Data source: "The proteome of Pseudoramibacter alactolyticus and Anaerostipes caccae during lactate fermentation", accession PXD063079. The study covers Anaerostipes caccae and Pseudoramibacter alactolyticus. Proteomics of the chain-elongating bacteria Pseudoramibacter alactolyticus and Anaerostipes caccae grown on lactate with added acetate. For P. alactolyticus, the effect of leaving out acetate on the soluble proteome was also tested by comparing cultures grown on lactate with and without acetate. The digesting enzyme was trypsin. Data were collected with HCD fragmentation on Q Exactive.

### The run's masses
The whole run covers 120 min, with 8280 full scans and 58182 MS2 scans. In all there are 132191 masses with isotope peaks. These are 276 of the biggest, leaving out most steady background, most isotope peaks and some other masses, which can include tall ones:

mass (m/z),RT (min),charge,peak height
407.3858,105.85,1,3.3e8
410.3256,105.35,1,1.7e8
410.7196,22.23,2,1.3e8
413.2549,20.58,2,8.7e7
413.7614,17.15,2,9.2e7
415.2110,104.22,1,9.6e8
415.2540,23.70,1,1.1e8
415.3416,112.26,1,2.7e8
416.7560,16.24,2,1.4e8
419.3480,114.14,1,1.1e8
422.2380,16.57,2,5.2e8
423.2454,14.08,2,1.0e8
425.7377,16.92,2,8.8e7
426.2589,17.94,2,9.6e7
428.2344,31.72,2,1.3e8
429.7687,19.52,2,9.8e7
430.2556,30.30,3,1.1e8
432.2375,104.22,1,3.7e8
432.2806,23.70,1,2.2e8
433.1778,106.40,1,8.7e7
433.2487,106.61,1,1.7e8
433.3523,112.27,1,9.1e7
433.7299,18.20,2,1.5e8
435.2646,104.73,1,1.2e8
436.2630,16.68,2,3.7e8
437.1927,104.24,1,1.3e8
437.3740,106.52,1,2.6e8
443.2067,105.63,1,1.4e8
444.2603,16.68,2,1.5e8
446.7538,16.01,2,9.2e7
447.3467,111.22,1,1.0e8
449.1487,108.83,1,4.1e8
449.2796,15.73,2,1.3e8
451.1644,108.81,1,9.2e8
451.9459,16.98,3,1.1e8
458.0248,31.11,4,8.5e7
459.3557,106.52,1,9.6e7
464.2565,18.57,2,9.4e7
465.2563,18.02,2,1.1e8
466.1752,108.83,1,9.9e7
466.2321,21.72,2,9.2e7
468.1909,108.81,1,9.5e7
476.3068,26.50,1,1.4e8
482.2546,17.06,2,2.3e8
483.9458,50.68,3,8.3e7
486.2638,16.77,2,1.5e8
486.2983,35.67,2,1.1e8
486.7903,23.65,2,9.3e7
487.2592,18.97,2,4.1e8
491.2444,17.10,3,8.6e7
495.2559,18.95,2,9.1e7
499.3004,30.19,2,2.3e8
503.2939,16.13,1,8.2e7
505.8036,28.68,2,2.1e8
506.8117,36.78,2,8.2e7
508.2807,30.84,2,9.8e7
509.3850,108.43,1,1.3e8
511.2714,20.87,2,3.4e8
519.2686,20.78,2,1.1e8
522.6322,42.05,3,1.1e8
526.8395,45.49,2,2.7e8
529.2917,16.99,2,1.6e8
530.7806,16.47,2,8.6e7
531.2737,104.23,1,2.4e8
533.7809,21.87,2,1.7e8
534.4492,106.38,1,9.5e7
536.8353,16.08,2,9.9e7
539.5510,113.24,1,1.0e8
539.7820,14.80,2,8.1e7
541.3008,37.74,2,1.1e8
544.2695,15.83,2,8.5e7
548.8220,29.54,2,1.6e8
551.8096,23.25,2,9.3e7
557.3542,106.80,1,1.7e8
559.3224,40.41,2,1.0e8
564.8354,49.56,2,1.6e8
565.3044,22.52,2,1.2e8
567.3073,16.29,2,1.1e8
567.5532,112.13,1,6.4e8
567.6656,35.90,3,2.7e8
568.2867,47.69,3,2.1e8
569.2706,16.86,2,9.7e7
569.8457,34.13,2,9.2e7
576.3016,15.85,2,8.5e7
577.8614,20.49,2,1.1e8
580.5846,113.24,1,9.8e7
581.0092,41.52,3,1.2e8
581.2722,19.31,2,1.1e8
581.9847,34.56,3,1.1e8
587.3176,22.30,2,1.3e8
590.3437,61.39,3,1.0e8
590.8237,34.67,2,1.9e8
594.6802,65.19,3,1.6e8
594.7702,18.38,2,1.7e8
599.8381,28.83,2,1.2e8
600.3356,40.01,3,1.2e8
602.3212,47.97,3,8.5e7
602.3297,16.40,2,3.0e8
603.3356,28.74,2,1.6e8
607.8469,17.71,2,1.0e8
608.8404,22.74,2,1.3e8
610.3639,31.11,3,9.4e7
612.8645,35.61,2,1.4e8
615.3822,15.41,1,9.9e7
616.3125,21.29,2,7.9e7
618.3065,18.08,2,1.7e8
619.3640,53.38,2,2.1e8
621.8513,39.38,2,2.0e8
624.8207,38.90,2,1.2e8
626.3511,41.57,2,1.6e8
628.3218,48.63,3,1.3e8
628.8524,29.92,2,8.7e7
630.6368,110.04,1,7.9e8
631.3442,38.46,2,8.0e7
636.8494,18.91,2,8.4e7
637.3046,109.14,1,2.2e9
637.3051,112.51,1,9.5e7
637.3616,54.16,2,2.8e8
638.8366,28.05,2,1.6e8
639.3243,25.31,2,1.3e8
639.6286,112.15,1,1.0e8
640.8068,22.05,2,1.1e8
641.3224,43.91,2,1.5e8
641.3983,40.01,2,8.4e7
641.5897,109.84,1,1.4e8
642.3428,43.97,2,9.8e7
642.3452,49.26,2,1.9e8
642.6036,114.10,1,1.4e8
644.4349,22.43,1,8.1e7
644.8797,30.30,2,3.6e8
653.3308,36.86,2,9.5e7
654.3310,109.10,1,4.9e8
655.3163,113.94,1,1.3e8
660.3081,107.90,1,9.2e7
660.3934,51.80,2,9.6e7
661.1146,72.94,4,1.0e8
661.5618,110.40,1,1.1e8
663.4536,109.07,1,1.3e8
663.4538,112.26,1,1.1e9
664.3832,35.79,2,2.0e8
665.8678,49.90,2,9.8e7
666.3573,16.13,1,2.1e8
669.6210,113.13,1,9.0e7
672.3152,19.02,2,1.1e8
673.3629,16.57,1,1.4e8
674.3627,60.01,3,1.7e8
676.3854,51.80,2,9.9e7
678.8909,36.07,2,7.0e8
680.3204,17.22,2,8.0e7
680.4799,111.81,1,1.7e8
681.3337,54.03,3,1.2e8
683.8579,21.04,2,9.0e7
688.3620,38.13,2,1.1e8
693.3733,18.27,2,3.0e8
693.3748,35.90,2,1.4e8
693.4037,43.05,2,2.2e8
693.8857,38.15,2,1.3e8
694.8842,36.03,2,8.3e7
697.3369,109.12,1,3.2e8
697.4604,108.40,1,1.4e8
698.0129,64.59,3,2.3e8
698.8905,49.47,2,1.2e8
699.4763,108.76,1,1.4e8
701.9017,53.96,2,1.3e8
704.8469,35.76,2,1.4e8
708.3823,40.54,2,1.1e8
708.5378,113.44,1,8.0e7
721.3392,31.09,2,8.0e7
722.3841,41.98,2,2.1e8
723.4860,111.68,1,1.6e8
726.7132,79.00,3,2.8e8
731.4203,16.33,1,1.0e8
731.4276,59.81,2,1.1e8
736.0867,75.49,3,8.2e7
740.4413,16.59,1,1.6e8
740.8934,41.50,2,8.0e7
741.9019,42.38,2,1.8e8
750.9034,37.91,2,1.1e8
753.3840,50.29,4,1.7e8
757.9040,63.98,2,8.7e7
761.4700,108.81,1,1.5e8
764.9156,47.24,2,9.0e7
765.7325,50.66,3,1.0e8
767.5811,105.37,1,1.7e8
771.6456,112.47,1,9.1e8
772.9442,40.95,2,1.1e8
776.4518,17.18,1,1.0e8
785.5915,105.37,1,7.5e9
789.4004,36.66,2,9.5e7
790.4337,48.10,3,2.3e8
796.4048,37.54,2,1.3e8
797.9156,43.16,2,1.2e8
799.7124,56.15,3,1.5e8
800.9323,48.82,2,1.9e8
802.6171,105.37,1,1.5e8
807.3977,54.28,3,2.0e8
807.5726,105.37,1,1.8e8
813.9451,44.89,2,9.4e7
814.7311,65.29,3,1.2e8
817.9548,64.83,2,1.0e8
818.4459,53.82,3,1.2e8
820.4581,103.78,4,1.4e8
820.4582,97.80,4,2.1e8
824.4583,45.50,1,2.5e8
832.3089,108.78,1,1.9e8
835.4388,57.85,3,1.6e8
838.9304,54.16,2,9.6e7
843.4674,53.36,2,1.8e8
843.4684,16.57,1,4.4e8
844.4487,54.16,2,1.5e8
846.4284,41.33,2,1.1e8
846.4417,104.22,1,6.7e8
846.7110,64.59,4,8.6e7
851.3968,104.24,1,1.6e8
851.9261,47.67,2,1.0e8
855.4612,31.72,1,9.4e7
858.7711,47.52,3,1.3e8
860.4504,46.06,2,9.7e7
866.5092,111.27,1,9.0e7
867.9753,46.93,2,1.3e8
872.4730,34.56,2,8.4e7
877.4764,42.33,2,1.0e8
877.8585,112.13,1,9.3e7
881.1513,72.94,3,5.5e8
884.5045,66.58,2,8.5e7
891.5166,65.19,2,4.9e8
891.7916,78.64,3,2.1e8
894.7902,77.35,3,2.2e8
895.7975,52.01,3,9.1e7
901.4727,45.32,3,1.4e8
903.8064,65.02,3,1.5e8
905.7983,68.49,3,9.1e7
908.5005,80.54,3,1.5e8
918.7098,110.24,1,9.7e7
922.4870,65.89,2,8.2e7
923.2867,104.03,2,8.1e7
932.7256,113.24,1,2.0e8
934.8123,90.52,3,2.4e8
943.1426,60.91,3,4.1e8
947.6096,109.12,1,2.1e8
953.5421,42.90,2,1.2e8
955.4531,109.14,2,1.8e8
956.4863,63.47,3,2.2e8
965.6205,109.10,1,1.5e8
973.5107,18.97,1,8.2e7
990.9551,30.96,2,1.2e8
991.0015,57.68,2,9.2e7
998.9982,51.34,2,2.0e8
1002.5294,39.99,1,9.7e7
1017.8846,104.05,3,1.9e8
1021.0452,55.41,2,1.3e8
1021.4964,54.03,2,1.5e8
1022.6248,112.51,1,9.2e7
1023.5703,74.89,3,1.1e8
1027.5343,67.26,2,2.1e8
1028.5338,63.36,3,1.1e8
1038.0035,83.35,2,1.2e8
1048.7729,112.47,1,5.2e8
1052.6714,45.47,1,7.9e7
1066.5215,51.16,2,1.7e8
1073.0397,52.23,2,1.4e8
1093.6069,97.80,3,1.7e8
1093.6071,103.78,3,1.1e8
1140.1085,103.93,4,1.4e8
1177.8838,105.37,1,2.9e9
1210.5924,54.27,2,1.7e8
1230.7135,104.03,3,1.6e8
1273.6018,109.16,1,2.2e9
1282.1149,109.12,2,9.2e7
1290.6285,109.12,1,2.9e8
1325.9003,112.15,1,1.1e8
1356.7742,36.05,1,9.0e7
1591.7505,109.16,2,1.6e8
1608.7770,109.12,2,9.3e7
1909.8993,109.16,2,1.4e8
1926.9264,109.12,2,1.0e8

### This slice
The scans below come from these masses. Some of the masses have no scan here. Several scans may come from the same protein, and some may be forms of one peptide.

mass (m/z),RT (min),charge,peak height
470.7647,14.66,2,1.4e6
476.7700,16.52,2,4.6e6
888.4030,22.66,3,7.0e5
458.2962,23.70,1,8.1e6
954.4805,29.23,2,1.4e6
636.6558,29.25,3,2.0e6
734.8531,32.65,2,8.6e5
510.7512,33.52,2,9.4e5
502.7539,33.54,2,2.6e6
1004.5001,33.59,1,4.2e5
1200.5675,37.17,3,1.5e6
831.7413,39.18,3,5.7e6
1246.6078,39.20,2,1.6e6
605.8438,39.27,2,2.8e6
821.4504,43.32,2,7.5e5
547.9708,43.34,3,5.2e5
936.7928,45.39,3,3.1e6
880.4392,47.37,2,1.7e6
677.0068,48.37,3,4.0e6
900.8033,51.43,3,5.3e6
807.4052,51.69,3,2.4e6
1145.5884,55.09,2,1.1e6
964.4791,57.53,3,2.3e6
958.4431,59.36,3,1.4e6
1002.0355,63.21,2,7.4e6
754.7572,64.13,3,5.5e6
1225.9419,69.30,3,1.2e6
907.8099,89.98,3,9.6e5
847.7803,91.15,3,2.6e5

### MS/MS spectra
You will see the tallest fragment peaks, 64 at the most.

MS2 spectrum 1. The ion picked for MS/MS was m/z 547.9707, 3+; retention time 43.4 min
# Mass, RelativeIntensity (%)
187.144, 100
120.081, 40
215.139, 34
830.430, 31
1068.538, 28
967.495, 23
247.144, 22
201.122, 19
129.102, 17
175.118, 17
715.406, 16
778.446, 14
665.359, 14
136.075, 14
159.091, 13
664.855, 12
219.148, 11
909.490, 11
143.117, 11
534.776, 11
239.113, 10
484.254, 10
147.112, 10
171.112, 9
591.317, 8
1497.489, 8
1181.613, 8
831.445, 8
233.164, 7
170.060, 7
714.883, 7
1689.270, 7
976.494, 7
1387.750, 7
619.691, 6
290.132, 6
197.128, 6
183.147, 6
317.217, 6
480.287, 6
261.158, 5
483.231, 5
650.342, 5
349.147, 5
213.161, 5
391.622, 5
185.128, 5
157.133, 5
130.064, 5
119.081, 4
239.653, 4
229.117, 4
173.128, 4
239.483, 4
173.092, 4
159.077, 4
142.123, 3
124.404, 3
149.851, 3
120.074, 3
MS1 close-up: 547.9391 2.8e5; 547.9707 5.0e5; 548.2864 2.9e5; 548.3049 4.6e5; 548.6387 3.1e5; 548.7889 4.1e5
Peak labels: [(187.144, "a2"), (120.081, "F immonium"), (215.139, "b2"), (830.430, "y7"), (1068.538, "y9"), (967.495, "y8"), (247.144, "internal VF"), (201.122, "internal DL-CO"), (175.118, "y1"), (715.406, "y6"), (665.359, "y11^2 13C"), (664.855, "y11^2"), (219.148, "internal VF-CO"), (909.490, "b8-H2O"), (534.776, "y9^2"), (239.113, "internal TH"), (484.254, "y8^2"), (591.317, "y10^2"), (1181.613, "y10"), (233.164, "internal FI-CO"), (197.128, "b2-H2O"), (261.158, "internal FI"), (213.161, "internal IV"), (185.128, "internal AL"), (157.133, "internal AL-CO"), (229.117, "internal DL")]
Sequence: TIVFITHDLNEALR
Estimated confidence: secure, 99%

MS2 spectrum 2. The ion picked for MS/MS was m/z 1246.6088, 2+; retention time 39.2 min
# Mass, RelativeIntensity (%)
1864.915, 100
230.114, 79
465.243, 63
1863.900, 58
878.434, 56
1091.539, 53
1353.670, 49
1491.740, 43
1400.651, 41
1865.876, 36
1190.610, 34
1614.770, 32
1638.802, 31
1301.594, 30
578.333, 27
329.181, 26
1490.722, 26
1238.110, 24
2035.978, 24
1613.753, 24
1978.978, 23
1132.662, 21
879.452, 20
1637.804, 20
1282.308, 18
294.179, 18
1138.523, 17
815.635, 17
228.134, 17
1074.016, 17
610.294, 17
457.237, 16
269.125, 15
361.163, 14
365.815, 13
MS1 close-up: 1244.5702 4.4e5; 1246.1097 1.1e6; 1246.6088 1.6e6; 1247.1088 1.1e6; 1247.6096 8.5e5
Peak labels: [(1864.915, "y16 13C"), (230.114, "b2"), (465.243, "y4"), (1863.900, "y16"), (878.434, "y8"), (1091.539, "y10"), (1353.670, "y12"), (1400.651, "b12"), (1190.610, "y11"), (1614.770, "b14 13C"), (1638.802, "y14 13C"), (1301.594, "b11"), (578.333, "y5"), (329.181, "b3"), (1490.722, "y13"), (1613.753, "b14"), (1637.804, "y14"), (294.179, "y2"), (1138.523, "b10"), (228.134, "internal QV"), (610.294, "b6-H2O"), (457.237, "b4"), (269.125, "internal GNP")]
Sequence: TQVQGNPEFHYVNVGENIGNFK as its M+1 isotope
Estimated confidence: secure, 99%

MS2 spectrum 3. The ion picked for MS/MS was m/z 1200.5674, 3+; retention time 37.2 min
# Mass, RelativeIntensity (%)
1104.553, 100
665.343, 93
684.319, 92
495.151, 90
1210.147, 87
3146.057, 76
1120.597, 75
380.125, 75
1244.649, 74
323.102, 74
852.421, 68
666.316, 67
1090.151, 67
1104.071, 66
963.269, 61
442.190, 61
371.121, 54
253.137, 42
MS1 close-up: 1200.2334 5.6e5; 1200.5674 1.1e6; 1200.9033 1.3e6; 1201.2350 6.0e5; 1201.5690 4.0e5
Peak labels: [(665.343, "internal PRPQDA"), (684.319, "b7-H2O"), (495.151, "y5"), (380.125, "y4"), (1244.649, "b24^2"), (323.102, "y3"), (1104.071, "b21^2"), (371.121, "b4-H2O")]
Sequence: EDGSVTLNKEEVGIAPRPQDAPLAGQAC[Carbamidomethyl]SLDGSGC[Carbamidomethyl] as its M+1 isotope
Estimated confidence: uncertain, 60%

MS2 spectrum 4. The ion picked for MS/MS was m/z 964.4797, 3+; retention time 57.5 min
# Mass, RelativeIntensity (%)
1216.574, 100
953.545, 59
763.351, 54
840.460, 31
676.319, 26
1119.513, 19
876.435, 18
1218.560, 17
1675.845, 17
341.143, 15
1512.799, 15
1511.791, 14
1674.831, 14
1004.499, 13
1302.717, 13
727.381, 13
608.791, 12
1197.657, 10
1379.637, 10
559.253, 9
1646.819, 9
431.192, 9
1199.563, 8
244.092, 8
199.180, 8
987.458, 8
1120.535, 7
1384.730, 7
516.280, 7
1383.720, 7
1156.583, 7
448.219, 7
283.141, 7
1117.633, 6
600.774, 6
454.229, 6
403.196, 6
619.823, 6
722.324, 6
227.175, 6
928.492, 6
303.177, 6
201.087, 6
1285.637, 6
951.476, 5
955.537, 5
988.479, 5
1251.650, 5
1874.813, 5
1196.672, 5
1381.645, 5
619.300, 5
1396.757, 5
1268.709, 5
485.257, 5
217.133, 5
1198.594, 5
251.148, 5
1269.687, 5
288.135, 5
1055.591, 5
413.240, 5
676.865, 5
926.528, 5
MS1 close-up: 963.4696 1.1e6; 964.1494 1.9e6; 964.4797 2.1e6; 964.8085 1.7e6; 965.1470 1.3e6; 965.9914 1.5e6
Peak labels: [(1216.574, "y11"), (953.545, "b8"), (763.351, "y7"), (840.460, "b7"), (676.319, "y6"), (1119.513, "y10"), (876.435, "y8"), (341.143, "internal PDQ"), (1512.799, "b13 13C"), (1511.791, "b13"), (1004.499, "y9"), (727.381, "b6"), (608.791, "y11^2"), (1197.657, "b10"), (1379.637, "y12"), (559.253, "internal PFADQ"), (431.192, "internal PFAD"), (244.092, "internal DQ"), (199.180, "a2"), (987.458, "y9-NH3"), (1384.730, "b12 13C"), (1383.720, "b12"), (454.229, "internal PDQL"), (227.175, "b2"), (303.177, "y2"), (619.300, "y5"), (1268.709, "b11"), (251.148, "internal HL")]
Sequence: ILESFHLLPFADQYPDQLSGGMQQR as its M+1 isotope
Estimated confidence: secure, 99%

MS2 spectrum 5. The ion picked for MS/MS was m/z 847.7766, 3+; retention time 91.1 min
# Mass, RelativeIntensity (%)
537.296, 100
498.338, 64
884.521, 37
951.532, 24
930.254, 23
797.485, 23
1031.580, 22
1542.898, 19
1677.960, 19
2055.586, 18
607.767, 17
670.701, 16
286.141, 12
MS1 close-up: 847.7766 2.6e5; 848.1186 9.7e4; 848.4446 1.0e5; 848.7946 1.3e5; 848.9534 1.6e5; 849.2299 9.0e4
Peak labels: [(498.338, "y4"), (884.521, "y8"), (951.532, "b9"), (797.485, "y7"), (1031.580, "y9")]
Sequence: AIVNDPEVLLMDEAFSALDPLIR
Estimated confidence: uncertain, 60%

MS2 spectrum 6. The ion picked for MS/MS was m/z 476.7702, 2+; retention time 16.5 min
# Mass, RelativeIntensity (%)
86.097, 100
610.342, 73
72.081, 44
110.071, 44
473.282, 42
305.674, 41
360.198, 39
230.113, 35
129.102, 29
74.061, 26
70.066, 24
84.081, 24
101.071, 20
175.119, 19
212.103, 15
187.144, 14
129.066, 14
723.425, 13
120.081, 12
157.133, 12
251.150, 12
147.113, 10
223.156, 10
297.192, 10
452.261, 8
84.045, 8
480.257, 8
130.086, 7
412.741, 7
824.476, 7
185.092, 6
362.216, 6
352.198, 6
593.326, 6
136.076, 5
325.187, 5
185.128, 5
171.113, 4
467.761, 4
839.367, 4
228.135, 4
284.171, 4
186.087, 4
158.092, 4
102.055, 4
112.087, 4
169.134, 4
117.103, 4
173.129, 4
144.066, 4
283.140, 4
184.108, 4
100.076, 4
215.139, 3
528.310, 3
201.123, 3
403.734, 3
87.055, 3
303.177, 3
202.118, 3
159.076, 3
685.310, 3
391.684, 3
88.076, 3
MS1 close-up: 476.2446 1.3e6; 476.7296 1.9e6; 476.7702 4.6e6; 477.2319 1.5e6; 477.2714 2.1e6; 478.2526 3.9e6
Peak labels: [(86.097, "L/I immonium"), (610.342, "y5"), (110.071, "H immonium"), (473.282, "y4"), (305.674, "y5^2"), (360.198, "y3"), (230.113, "b3"), (74.061, "T immonium"), (101.071, "a2"), (175.119, "y1"), (212.103, "b3-H2O"), (187.144, "internal TI-CO"), (129.066, "b2"), (723.425, "y6"), (251.150, "internal IH"), (223.156, "internal IH-CO"), (452.261, "a5"), (84.045, "Q-NH3 immonium"), (480.257, "b5"), (412.741, "y7^2"), (824.476, "y7"), (362.216, "y6^2"), (352.198, "internal TIH"), (325.187, "b4-H2O"), (171.113, "internal IG"), (467.761, "parent-H2O^2"), (186.087, "internal GQ"), (158.092, "y1-NH3"), (112.087, "R-NH3 immonium"), (215.139, "internal TI"), (403.734, "y7-H2O^2"), (303.177, "y2"), (202.118, "a3")]
Sequence: GATIHIGQR
Estimated confidence: secure, 99%

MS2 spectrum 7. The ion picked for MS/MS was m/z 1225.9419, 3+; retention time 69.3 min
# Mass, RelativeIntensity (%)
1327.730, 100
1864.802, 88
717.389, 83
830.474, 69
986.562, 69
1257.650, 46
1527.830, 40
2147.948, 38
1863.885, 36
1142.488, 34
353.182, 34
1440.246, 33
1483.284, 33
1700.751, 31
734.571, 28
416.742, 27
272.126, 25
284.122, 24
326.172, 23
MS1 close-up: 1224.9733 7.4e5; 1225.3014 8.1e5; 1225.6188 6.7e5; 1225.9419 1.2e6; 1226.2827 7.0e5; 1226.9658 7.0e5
Peak labels: [(1327.730, "y15"), (717.389, "y8"), (830.474, "y9"), (986.562, "y11"), (1257.650, "b12")]
Sequence: TTTSSMIATLLHC[Carbamidomethyl]AEMDPSVSIGGNIGVIGGNATLGK as its M+2 isotope
Estimated confidence: uncertain, 60%

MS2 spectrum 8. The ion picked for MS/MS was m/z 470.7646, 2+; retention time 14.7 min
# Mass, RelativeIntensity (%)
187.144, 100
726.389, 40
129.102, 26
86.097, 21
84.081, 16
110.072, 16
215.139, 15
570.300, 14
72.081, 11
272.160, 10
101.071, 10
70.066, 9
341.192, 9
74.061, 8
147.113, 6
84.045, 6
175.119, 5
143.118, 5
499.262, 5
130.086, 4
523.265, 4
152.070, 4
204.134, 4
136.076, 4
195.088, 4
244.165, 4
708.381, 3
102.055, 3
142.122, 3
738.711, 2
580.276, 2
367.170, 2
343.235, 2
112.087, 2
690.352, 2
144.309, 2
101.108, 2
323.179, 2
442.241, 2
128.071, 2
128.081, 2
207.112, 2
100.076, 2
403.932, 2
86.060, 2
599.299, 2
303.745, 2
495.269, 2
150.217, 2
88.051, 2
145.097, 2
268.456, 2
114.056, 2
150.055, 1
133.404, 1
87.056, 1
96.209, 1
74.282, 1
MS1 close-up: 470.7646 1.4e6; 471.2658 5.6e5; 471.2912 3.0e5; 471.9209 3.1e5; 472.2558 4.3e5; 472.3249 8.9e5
Peak labels: [(187.144, "a2"), (726.389, "y8"), (129.102, "y1-H2O"), (86.097, "L/I immonium"), (84.081, "K-NH3 immonium"), (110.072, "H immonium"), (215.139, "b2"), (570.300, "y6"), (72.081, "V immonium"), (272.160, "b3"), (341.192, "y3"), (74.061, "a1"), (147.113, "y1"), (499.262, "y5"), (130.086, "y1-NH3"), (204.134, "y2"), (195.088, "internal HG"), (244.165, "a3"), (708.381, "y8-H2O"), (367.170, "internal AGTH"), (101.108, "K immonium"), (442.241, "y4")]
Sequence: TIGVAGTHGK
Estimated confidence: secure, 99%

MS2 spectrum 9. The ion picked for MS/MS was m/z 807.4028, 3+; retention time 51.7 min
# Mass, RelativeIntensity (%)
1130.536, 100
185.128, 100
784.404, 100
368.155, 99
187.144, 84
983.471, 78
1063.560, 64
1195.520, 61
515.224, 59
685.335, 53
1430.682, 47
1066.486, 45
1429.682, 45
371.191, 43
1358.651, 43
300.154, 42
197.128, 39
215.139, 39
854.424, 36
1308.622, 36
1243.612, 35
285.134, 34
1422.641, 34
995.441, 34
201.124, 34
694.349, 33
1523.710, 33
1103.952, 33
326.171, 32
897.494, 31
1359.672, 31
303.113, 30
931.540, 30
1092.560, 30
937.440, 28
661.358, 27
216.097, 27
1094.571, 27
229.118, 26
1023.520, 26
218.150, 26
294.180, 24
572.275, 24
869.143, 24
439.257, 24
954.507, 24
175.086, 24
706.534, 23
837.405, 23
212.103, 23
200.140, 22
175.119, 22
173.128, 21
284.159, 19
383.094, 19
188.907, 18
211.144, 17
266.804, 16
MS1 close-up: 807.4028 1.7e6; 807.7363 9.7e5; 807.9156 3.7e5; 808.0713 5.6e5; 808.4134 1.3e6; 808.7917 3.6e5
Peak labels: [(784.404, "b7"), (368.155, "b3"), (1195.520, "y9"), (515.224, "b4"), (685.335, "b6"), (1066.486, "y8"), (1308.622, "y10"), (1422.641, "y11"), (1523.710, "y12"), (897.494, "b8"), (937.440, "y7"), (1094.571, "b10-H2O"), (294.180, "y2"), (572.275, "y4")]
Sequence: TEHFIGVITNIEEDHLDYFK
Estimated confidence: probable, 90%

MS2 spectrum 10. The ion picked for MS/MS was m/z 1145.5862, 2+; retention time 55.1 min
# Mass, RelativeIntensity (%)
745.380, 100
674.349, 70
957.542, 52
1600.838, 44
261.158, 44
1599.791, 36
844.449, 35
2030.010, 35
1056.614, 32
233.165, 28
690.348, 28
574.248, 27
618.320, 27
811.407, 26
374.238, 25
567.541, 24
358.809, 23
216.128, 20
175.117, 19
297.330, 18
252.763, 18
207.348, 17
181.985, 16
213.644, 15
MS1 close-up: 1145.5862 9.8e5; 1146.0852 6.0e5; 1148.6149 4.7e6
Peak labels: [(745.380, "y8"), (674.349, "y7"), (957.542, "y10"), (261.158, "b2"), (1599.791, "y16"), (844.449, "y9"), (1056.614, "y11"), (233.165, "a2"), (690.348, "b6"), (574.248, "b5-NH3"), (374.238, "y3")]
Sequence: FLTDNVEADDLVLVAGAGDINK as its M+1 isotope
Estimated confidence: probable, 90%

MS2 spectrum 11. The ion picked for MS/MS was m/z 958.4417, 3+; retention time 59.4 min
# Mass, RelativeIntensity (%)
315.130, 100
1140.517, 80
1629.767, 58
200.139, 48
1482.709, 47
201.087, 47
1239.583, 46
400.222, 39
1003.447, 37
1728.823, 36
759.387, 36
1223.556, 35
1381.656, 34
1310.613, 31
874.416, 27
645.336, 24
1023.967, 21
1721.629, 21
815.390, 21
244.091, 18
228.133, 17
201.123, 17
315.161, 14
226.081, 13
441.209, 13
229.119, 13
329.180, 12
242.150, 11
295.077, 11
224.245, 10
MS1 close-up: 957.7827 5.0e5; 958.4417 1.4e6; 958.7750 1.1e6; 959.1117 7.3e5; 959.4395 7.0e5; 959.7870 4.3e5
Peak labels: [(315.130, "b3"), (1140.517, "y9"), (1629.767, "y14"), (200.139, "internal NI-CO"), (1482.709, "y13"), (201.087, "b2"), (1239.583, "y10"), (1003.447, "y8"), (1728.823, "y15"), (759.387, "y6"), (1223.556, "y22^2"), (1381.656, "y12"), (1310.613, "y11"), (874.416, "y7"), (645.336, "y5"), (815.390, "y14^2"), (244.091, "internal EN"), (228.133, "internal NI"), (201.123, "internal DI-CO"), (226.081, "internal EN-H2O"), (229.119, "internal DI"), (242.150, "internal AAV")]
Sequence: AENIGDDIDMAVFTAAVHEDNPEMIR
Estimated confidence: secure, 99%

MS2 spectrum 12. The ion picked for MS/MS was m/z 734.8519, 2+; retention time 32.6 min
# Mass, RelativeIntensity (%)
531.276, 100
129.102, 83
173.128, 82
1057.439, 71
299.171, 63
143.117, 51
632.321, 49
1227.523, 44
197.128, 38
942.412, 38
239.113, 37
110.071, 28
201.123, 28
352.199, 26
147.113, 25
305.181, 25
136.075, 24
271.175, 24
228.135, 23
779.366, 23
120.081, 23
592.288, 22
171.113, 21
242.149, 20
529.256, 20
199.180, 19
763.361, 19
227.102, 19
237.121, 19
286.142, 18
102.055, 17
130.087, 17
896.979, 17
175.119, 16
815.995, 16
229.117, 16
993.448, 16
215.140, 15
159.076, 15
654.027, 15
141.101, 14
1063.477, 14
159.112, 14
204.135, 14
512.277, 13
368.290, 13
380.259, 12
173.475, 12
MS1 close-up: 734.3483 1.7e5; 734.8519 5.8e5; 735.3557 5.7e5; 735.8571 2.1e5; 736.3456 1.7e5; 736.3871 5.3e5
Peak labels: [(531.276, "y5"), (129.102, "y1-H2O"), (1057.439, "y9"), (299.171, "b4"), (632.321, "y6"), (942.412, "y8"), (147.113, "y1"), (305.181, "y3"), (136.075, "Y immonium"), (271.175, "a4"), (779.366, "y7"), (242.149, "b3"), (286.142, "internal GID"), (102.055, "E immonium"), (130.087, "y1-NH3"), (993.448, "y9-CH4SO"), (204.135, "y2")]
Sequence: GAIGIDYM[Oxidation]TPETGK
Estimated confidence: secure, 99%

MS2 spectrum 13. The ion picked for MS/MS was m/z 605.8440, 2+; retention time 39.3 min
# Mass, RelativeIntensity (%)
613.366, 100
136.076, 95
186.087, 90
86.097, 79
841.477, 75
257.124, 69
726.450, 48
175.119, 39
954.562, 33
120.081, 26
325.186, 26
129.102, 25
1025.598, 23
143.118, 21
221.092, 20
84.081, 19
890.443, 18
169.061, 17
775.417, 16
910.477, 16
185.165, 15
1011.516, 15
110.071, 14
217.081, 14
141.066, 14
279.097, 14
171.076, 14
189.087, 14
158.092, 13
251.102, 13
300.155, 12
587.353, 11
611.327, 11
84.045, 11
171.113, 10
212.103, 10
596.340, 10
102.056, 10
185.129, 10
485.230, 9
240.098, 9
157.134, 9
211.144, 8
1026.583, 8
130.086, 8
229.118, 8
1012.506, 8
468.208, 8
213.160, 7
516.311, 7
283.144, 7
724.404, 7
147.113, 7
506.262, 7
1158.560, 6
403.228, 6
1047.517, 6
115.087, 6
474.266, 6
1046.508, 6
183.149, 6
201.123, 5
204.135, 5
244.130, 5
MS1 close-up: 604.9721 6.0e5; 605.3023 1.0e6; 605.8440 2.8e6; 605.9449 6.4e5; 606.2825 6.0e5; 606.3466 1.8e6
Peak labels: [(613.366, "y5"), (186.087, "b2"), (86.097, "L/I immonium"), (841.477, "y7"), (257.124, "b3"), (726.450, "y6"), (175.119, "y1"), (954.562, "y8"), (1025.598, "y9"), (169.061, "b2-NH3"), (185.165, "internal LV-CO"), (158.092, "a2"), (300.155, "internal ALD"), (84.045, "E-H2O immonium"), (596.340, "y5-NH3"), (102.056, "E immonium"), (185.129, "internal AL"), (485.230, "b5"), (240.098, "b3-NH3"), (157.134, "internal AL-CO"), (211.144, "internal IP"), (229.118, "internal LD"), (468.208, "b5-NH3"), (213.160, "internal LV"), (516.311, "y4"), (403.228, "y3"), (183.149, "internal IP-CO"), (201.123, "internal LD-CO")]
Sequence: ANALDIPLVER
Estimated confidence: secure, 99%

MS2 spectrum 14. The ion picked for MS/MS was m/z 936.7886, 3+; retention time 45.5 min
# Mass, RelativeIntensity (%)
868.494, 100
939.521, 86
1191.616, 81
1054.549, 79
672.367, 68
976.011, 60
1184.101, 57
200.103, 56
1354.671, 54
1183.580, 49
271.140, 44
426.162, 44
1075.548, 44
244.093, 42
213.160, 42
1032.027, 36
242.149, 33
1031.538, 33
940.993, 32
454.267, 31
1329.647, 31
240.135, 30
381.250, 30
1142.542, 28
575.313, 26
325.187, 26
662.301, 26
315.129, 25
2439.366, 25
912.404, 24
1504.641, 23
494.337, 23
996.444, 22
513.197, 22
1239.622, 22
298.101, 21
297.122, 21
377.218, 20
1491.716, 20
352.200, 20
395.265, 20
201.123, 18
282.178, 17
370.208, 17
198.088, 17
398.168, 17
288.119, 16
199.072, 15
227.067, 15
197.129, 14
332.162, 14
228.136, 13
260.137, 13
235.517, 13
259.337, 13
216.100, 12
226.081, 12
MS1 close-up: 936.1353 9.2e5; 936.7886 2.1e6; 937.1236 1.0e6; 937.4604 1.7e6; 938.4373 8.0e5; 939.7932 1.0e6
Peak labels: [(868.494, "y8"), (939.521, "y9"), (1191.616, "y11"), (1054.549, "y10"), (672.367, "y6"), (976.011, "y18^2"), (200.103, "internal AQ"), (1354.671, "y12"), (1183.580, "y22^2"), (271.140, "internal AQA"), (426.162, "b4-NH3"), (1075.548, "y20^2"), (244.093, "b2"), (575.313, "y5"), (315.129, "b3"), (513.197, "b5-NH3"), (298.101, "b3-NH3"), (297.122, "b3-H2O"), (377.218, "y7-H2O^2"), (201.123, "internal VT"), (288.119, "internal SEA"), (227.067, "b2-NH3"), (197.129, "internal PV"), (228.136, "internal NL"), (216.100, "a2"), (226.081, "b2-H2O")]
Sequence: QDAQSEAQANLNALYHDAPVPEVTAR
Estimated confidence: probable, 90%

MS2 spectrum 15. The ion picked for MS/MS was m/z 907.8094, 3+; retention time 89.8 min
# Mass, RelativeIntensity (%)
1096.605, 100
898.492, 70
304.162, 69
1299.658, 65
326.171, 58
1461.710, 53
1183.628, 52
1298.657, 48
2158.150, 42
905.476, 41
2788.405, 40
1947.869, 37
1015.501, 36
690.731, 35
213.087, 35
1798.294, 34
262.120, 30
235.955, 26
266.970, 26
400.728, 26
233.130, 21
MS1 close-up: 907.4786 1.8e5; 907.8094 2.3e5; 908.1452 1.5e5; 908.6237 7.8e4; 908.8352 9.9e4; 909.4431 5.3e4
Peak labels: [(1096.605, "y10"), (898.492, "y8"), (304.162, "y2"), (1299.658, "y12 13C"), (326.171, "b3-H2O"), (1461.710, "y13"), (1183.628, "y11"), (1298.657, "y12"), (1015.501, "b9-H2O"), (213.087, "b2-H2O"), (262.120, "internal FN")]
Sequence: ETLVTDIFNLIYDSPTPLAVVDER as its M+1 isotope
Estimated confidence: probable, 90%

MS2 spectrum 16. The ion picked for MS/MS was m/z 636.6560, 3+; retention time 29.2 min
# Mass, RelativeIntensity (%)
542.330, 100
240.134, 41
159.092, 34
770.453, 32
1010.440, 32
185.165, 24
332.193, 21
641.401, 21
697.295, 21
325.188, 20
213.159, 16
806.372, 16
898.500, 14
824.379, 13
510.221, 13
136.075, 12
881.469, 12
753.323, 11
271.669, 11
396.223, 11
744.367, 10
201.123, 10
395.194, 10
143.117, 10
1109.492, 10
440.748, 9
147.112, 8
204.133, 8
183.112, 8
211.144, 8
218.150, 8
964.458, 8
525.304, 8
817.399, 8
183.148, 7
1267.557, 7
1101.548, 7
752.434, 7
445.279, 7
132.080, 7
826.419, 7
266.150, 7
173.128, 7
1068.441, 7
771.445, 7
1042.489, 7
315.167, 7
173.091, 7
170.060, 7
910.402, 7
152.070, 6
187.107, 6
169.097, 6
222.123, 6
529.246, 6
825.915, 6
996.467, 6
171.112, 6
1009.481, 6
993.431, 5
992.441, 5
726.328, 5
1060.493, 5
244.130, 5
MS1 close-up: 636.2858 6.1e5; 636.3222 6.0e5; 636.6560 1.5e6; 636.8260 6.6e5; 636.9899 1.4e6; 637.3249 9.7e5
Peak labels: [(542.330, "y5"), (240.134, "b2-H2O"), (159.092, "W immonium"), (770.453, "y7"), (332.193, "y3"), (641.401, "y6"), (325.188, "internal PLN"), (806.372, "b8-H2O"), (898.500, "y8"), (824.379, "b8"), (510.221, "internal PPAED"), (881.469, "y8-NH3"), (271.669, "y5^2"), (396.223, "internal PLNA"), (201.123, "y2-NH3"), (395.194, "internal PPAE"), (440.748, "y8-H2O^2"), (147.112, "y1"), (211.144, "internal PL"), (218.150, "y2"), (525.304, "y5-NH3"), (817.399, "y15-NH3^2"), (183.148, "internal PL-CO"), (1267.557, "b11"), (752.434, "y7-H2O"), (445.279, "y4"), (826.419, "y15^2 13C"), (266.150, "internal PPA"), (315.167, "y3-NH3"), (169.097, "b3-H2O^2"), (825.915, "y15^2"), (993.431, "b9-NH3"), (992.441, "b9-H2O")]
Sequence: EKPPAEDGWQEVPLNAK
Estimated confidence: secure, 99%

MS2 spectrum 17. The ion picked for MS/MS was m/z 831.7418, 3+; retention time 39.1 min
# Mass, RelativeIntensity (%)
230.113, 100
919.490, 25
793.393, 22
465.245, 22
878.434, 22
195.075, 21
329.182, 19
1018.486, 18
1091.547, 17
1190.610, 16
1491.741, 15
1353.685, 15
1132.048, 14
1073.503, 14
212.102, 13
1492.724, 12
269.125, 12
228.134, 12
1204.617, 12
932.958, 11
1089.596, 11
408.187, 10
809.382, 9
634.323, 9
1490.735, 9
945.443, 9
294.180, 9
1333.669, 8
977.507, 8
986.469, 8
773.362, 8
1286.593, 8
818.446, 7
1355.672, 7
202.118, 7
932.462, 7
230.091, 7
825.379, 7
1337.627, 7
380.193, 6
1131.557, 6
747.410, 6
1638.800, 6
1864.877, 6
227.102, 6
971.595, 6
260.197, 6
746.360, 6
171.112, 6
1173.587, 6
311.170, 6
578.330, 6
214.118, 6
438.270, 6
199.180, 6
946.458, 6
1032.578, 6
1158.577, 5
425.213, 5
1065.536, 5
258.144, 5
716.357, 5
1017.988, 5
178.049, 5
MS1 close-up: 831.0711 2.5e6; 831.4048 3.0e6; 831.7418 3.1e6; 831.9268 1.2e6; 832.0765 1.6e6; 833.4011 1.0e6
Peak labels: [(230.113, "b2"), (465.245, "y4"), (878.434, "y8"), (329.182, "b3"), (1018.486, "y18^2 13C"), (1091.547, "y10"), (1190.610, "y11"), (1491.741, "y13 13C"), (1353.685, "y12"), (1132.048, "y20^2 13C"), (1073.503, "y19-NH3^2"), (212.102, "b2-H2O"), (269.125, "internal GNP"), (228.134, "internal QV"), (932.958, "y16^2 13C"), (1490.735, "y13"), (294.180, "y2"), (977.507, "y9"), (773.362, "internal PEFHYV"), (202.118, "a2"), (932.462, "y16^2"), (1131.557, "y20^2"), (227.102, "internal PE"), (171.112, "internal IG"), (1173.587, "y11-NH3"), (311.170, "b3-H2O"), (578.330, "y5"), (214.118, "internal VN"), (1017.988, "y18^2")]
Sequence: TQVQGNPEFHYVNVGENIGNFK as its M+2 isotope
Estimated confidence: probable, 95%

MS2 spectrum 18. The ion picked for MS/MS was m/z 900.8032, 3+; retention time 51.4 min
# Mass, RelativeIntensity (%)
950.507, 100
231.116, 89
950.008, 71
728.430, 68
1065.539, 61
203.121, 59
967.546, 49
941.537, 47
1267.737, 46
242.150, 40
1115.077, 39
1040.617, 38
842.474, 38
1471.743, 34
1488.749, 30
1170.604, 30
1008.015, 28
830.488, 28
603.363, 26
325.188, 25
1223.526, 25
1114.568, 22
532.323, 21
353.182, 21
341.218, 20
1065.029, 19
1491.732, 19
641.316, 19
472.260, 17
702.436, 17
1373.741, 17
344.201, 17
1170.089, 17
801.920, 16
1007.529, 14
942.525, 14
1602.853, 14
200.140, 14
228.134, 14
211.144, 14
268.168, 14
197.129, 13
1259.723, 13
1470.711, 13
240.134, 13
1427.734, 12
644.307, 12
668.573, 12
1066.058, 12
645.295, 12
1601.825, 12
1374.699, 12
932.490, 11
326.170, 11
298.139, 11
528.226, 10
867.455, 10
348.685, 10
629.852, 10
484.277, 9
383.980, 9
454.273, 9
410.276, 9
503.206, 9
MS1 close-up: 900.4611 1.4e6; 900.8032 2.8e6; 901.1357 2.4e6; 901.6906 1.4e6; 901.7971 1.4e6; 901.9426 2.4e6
Peak labels: [(950.507, "y8-NH3"), (231.116, "b2"), (950.008, "y16^2"), (1065.539, "y18^2 13C"), (203.121, "a2"), (967.546, "y8"), (242.150, "internal IQ"), (1115.077, "y19^2 13C"), (1471.743, "y12-NH3"), (1488.749, "y12"), (830.488, "y7"), (603.363, "y5"), (1114.568, "y19^2"), (532.323, "y4"), (341.218, "internal VIQ"), (1065.029, "y18^2"), (641.316, "internal PSLIDD"), (472.260, "b4"), (702.436, "y6"), (1373.741, "y11"), (344.201, "b3"), (1170.089, "y20-NH3^2"), (1007.529, "y17^2"), (200.140, "internal QV-CO"), (228.134, "internal QV"), (211.144, "internal PI"), (268.168, "internal VAP"), (1601.825, "y13"), (629.852, "y10^2"), (484.277, "y8^2")]
Sequence: MVIQVDDPSLIDDYKHQVAPIFR as its M+1 isotope
Estimated confidence: secure, 99%

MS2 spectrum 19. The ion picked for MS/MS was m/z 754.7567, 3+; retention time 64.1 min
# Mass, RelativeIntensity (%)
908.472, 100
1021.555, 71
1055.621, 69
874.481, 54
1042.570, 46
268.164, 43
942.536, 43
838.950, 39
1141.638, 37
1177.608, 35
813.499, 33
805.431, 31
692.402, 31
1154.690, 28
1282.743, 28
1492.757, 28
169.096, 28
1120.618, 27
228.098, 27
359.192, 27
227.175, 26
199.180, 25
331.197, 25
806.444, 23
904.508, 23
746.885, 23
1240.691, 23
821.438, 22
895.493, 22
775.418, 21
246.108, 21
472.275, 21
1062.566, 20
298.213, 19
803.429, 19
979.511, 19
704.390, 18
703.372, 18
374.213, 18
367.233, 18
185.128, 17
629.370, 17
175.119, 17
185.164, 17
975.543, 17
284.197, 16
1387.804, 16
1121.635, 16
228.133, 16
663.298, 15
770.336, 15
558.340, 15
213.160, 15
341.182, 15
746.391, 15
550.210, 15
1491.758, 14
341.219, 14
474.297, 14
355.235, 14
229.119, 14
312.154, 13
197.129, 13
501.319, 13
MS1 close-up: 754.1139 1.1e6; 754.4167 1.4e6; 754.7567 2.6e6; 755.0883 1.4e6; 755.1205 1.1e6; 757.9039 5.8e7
Peak labels: [(908.472, "y8"), (1021.555, "y9"), (874.481, "b7"), (1042.570, "b9"), (268.164, "internal VPA"), (1141.638, "b10"), (692.402, "y6"), (1120.618, "y10"), (1240.691, "b11"), (821.438, "y7"), (775.418, "b6"), (803.429, "y7-H2O"), (367.233, "internal VPAV"), (1387.804, "y13"), (474.297, "y4")]
Sequence: IKQNYQVPAVVISEFADIVK as its M+1 isotope
Estimated confidence: probable, 90%

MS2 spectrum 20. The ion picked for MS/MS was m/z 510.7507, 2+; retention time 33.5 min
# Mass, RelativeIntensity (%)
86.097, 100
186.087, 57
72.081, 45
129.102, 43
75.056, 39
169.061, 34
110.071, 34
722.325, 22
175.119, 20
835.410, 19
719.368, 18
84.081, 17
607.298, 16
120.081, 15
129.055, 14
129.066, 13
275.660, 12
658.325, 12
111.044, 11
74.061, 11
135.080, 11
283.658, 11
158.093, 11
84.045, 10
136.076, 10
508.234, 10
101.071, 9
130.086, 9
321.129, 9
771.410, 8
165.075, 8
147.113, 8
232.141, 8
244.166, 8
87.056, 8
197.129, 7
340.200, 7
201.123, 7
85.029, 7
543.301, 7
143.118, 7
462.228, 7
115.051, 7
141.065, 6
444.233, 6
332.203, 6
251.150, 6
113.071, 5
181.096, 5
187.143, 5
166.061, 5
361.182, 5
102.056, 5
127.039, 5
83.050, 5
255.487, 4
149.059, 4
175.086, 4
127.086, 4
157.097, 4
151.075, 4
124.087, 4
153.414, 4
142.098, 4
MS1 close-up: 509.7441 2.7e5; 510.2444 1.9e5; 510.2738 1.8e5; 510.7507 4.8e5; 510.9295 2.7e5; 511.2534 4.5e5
Peak labels: [(86.097, "L/I immonium"), (186.087, "b2"), (72.081, "V immonium"), (169.061, "b2-NH3"), (722.325, "y5"), (175.119, "y1"), (835.410, "y6"), (607.298, "y4"), (658.325, "y5-CH4SO"), (158.093, "a2"), (84.045, "Q-NH3 immonium"), (508.234, "y3"), (101.071, "Q immonium"), (771.410, "y6-CH4SO"), (543.301, "y4-CH4SO"), (444.233, "y3-CH4SO")]
Sequence: GQLDVWM[Oxidation]R
Estimated confidence: secure, 98%

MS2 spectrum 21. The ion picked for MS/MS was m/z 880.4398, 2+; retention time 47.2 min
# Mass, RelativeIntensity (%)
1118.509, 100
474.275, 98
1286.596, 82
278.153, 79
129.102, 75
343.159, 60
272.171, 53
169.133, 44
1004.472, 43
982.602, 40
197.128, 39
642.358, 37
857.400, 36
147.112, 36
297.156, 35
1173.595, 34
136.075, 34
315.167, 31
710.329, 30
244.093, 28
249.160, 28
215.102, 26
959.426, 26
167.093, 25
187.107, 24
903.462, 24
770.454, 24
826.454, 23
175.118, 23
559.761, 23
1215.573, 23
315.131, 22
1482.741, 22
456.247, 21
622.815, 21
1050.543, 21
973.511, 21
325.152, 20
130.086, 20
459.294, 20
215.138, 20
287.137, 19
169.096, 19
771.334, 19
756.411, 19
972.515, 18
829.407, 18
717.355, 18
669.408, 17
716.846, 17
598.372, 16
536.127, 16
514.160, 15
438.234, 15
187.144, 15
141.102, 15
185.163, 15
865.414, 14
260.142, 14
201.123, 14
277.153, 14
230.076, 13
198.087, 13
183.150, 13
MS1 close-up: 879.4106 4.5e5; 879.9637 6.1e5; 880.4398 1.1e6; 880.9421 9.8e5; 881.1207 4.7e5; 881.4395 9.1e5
Peak labels: none made
Sequence: no peptide assigned

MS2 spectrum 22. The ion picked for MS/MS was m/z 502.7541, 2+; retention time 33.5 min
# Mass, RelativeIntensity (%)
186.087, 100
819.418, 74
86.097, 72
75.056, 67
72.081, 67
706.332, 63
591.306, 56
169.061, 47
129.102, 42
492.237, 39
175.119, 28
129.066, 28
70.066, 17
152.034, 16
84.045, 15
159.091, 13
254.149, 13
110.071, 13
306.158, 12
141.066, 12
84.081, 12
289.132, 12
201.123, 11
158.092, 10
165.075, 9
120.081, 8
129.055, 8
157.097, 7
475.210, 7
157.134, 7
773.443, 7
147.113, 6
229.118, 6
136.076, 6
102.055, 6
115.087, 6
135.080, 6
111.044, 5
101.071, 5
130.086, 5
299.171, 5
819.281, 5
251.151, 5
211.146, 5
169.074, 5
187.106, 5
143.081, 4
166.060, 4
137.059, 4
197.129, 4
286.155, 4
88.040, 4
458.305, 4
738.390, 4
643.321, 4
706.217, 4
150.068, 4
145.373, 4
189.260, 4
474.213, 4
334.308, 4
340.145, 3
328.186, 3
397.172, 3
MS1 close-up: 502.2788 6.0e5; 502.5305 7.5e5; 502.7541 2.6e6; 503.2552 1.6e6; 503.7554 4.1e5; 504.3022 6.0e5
Compared with scan 20, this peptide measures about 15.99 Da lighter. Shared peaks include that scan's b2 and y1. Shifted by that mass: scan 20's y3 to 492.237, y4 to 591.306, y5 to 706.332, y6 to 819.418.
Peak labels: [(186.087, "b2"), (819.418, "y6"), (86.097, "L/I immonium"), (72.081, "V immonium"), (706.332, "y5"), (591.306, "y4"), (169.061, "b2-NH3"), (492.237, "y3"), (175.119, "y1"), (84.045, "Q-NH3 immonium"), (159.091, "W immonium"), (306.158, "y2"), (289.132, "y2-NH3"), (201.123, "internal LD-CO"), (158.092, "a2"), (475.210, "y3-NH3"), (229.118, "internal LD"), (101.071, "Q immonium"), (299.171, "b3"), (286.155, "internal VW"), (88.040, "D immonium"), (328.186, "internal LDV"), (397.172, "b4-NH3")]
Sequence: GQLDVWMR
Estimated confidence: secure, 99%

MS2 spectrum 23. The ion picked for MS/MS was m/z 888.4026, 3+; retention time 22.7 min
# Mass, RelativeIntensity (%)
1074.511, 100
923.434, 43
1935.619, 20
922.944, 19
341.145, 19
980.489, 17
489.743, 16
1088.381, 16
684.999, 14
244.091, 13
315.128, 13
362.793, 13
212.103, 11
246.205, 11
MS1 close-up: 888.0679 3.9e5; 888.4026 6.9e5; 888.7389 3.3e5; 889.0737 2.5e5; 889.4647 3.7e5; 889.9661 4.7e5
Peak labels: [(1074.511, "y10"), (922.944, "y17^2"), (341.145, "internal PNE"), (244.091, "internal DQ"), (315.128, "b3"), (212.103, "internal PN")]
Sequence: ADQETC[Carbamidomethyl]LPNESETLPGDGRTDQTK as its M+1 isotope
Estimated confidence: uncertain, 50%
Next best: ADQETC[Carbamidomethyl]LPN[Deamidated]ESETLPGDGRTDQTK [outside chance, 10%]

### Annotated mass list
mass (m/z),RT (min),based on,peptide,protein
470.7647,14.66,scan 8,TIGVAGTHGK,murC
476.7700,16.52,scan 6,GATIHIGQR,murC
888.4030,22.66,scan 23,ADQETC[Carbamidomethyl]LPNESETLPGDGRTDQTK as its M+1 isotope (uncertain),"DUF3862 domain-containing protein (E6MFR5), if the peptide is right"
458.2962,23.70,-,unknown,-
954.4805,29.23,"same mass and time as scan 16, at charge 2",EKPPAEDGWQEVPLNAK,DUF3862 domain-containing protein (E6MFR5)
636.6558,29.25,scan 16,EKPPAEDGWQEVPLNAK,DUF3862 domain-containing protein (E6MFR5)
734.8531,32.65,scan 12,GAIGIDYM[Oxidation]TPETGK,DUF3862 domain-containing protein (E6MFR5)
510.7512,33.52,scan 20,GQLDVWM[Oxidation]R,DUF3862 domain-containing protein (E6MFR5)
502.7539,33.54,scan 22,GQLDVWMR,DUF3862 domain-containing protein (E6MFR5)
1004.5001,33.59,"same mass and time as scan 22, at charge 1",GQLDVWMR,DUF3862 domain-containing protein (E6MFR5)
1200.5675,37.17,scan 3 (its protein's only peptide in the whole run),EDGSVTLNKEEVGIAPRPQDAPLAGQAC[Carbamidomethyl]SLDGSGC[Carbamidomethyl] as its M+1 isotope (uncertain),"Glutaredoxin domain-containing protein (E6MH78), if the peptide is right (rests on one peptide)"
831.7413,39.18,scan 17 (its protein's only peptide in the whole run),TQVQGNPEFHYVNVGENIGNFK as its M+2 isotope,Glutaredoxin domain-containing protein (E6MH78) (rests on one peptide)
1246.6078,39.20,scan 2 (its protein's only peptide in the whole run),TQVQGNPEFHYVNVGENIGNFK as its M+1 isotope,Glutaredoxin domain-containing protein (E6MH78) (rests on one peptide)
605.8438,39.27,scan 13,ANALDIPLVER,murC
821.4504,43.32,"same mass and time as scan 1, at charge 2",TIVFITHDLNEALR,proV
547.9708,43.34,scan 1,TIVFITHDLNEALR,proV
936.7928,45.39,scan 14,QDAQSEAQANLNALYHDAPVPEVTAR,DUF3862 domain-containing protein (E6MFR5)
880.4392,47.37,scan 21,unknown,-
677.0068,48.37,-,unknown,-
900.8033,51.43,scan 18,MVIQVDDPSLIDDYKHQVAPIFR as its M+1 isotope,DUF3862 domain-containing protein (E6MFR5)
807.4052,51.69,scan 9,TEHFIGVITNIEEDHLDYFK,murC
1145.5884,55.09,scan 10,FLTDNVEADDLVLVAGAGDINK as its M+1 isotope,murC
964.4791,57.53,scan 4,ILESFHLLPFADQYPDQLSGGMQQR as its M+1 isotope,proV
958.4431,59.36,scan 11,AENIGDDIDMAVFTAAVHEDNPEMIR,murC
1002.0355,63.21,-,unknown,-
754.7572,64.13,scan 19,IKQNYQVPAVVISEFADIVK as its M+1 isotope,murC
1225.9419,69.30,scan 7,TTTSSMIATLLHC[Carbamidomethyl]AEMDPSVSIGGNIGVIGGNATLGK as its M+2 isotope (uncertain),"murC, if the peptide is right"
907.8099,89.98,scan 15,ETLVTDIFNLIYDSPTPLAVVDER as its M+1 isotope,proV
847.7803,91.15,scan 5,AIVNDPEVLLMDEAFSALDPLIR (uncertain),"proV, if the peptide is right"

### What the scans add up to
- Scans 1, 4 and 15: 3 peptides of Quaternary amine transport ATP-binding protein (proV, E6MEC4). These scans cover residues 147-171, 216-229 and 349-372 of its 414 residues. Scan 5 may belong here too.
- Scans 6, 8, 9, 10, 11, 13 and 19: 7 peptides of UDP-N-acetylmuramate--L-alanine ligase (murC, E6MGN3). These scans cover residues 58-103, 117-126, 181-200 and 416-457 of its 480 residues. Scan 7 may belong here too.
- Scans 12, 14, 16, 18, 20 and 22: 5 peptides of DUF3862 domain-containing protein (HMP0721_0826, E6MFR5). These scans cover residues 9-16, 47-60, 63-85 and 145-187 of its 359 residues. Scan 23 may belong here too.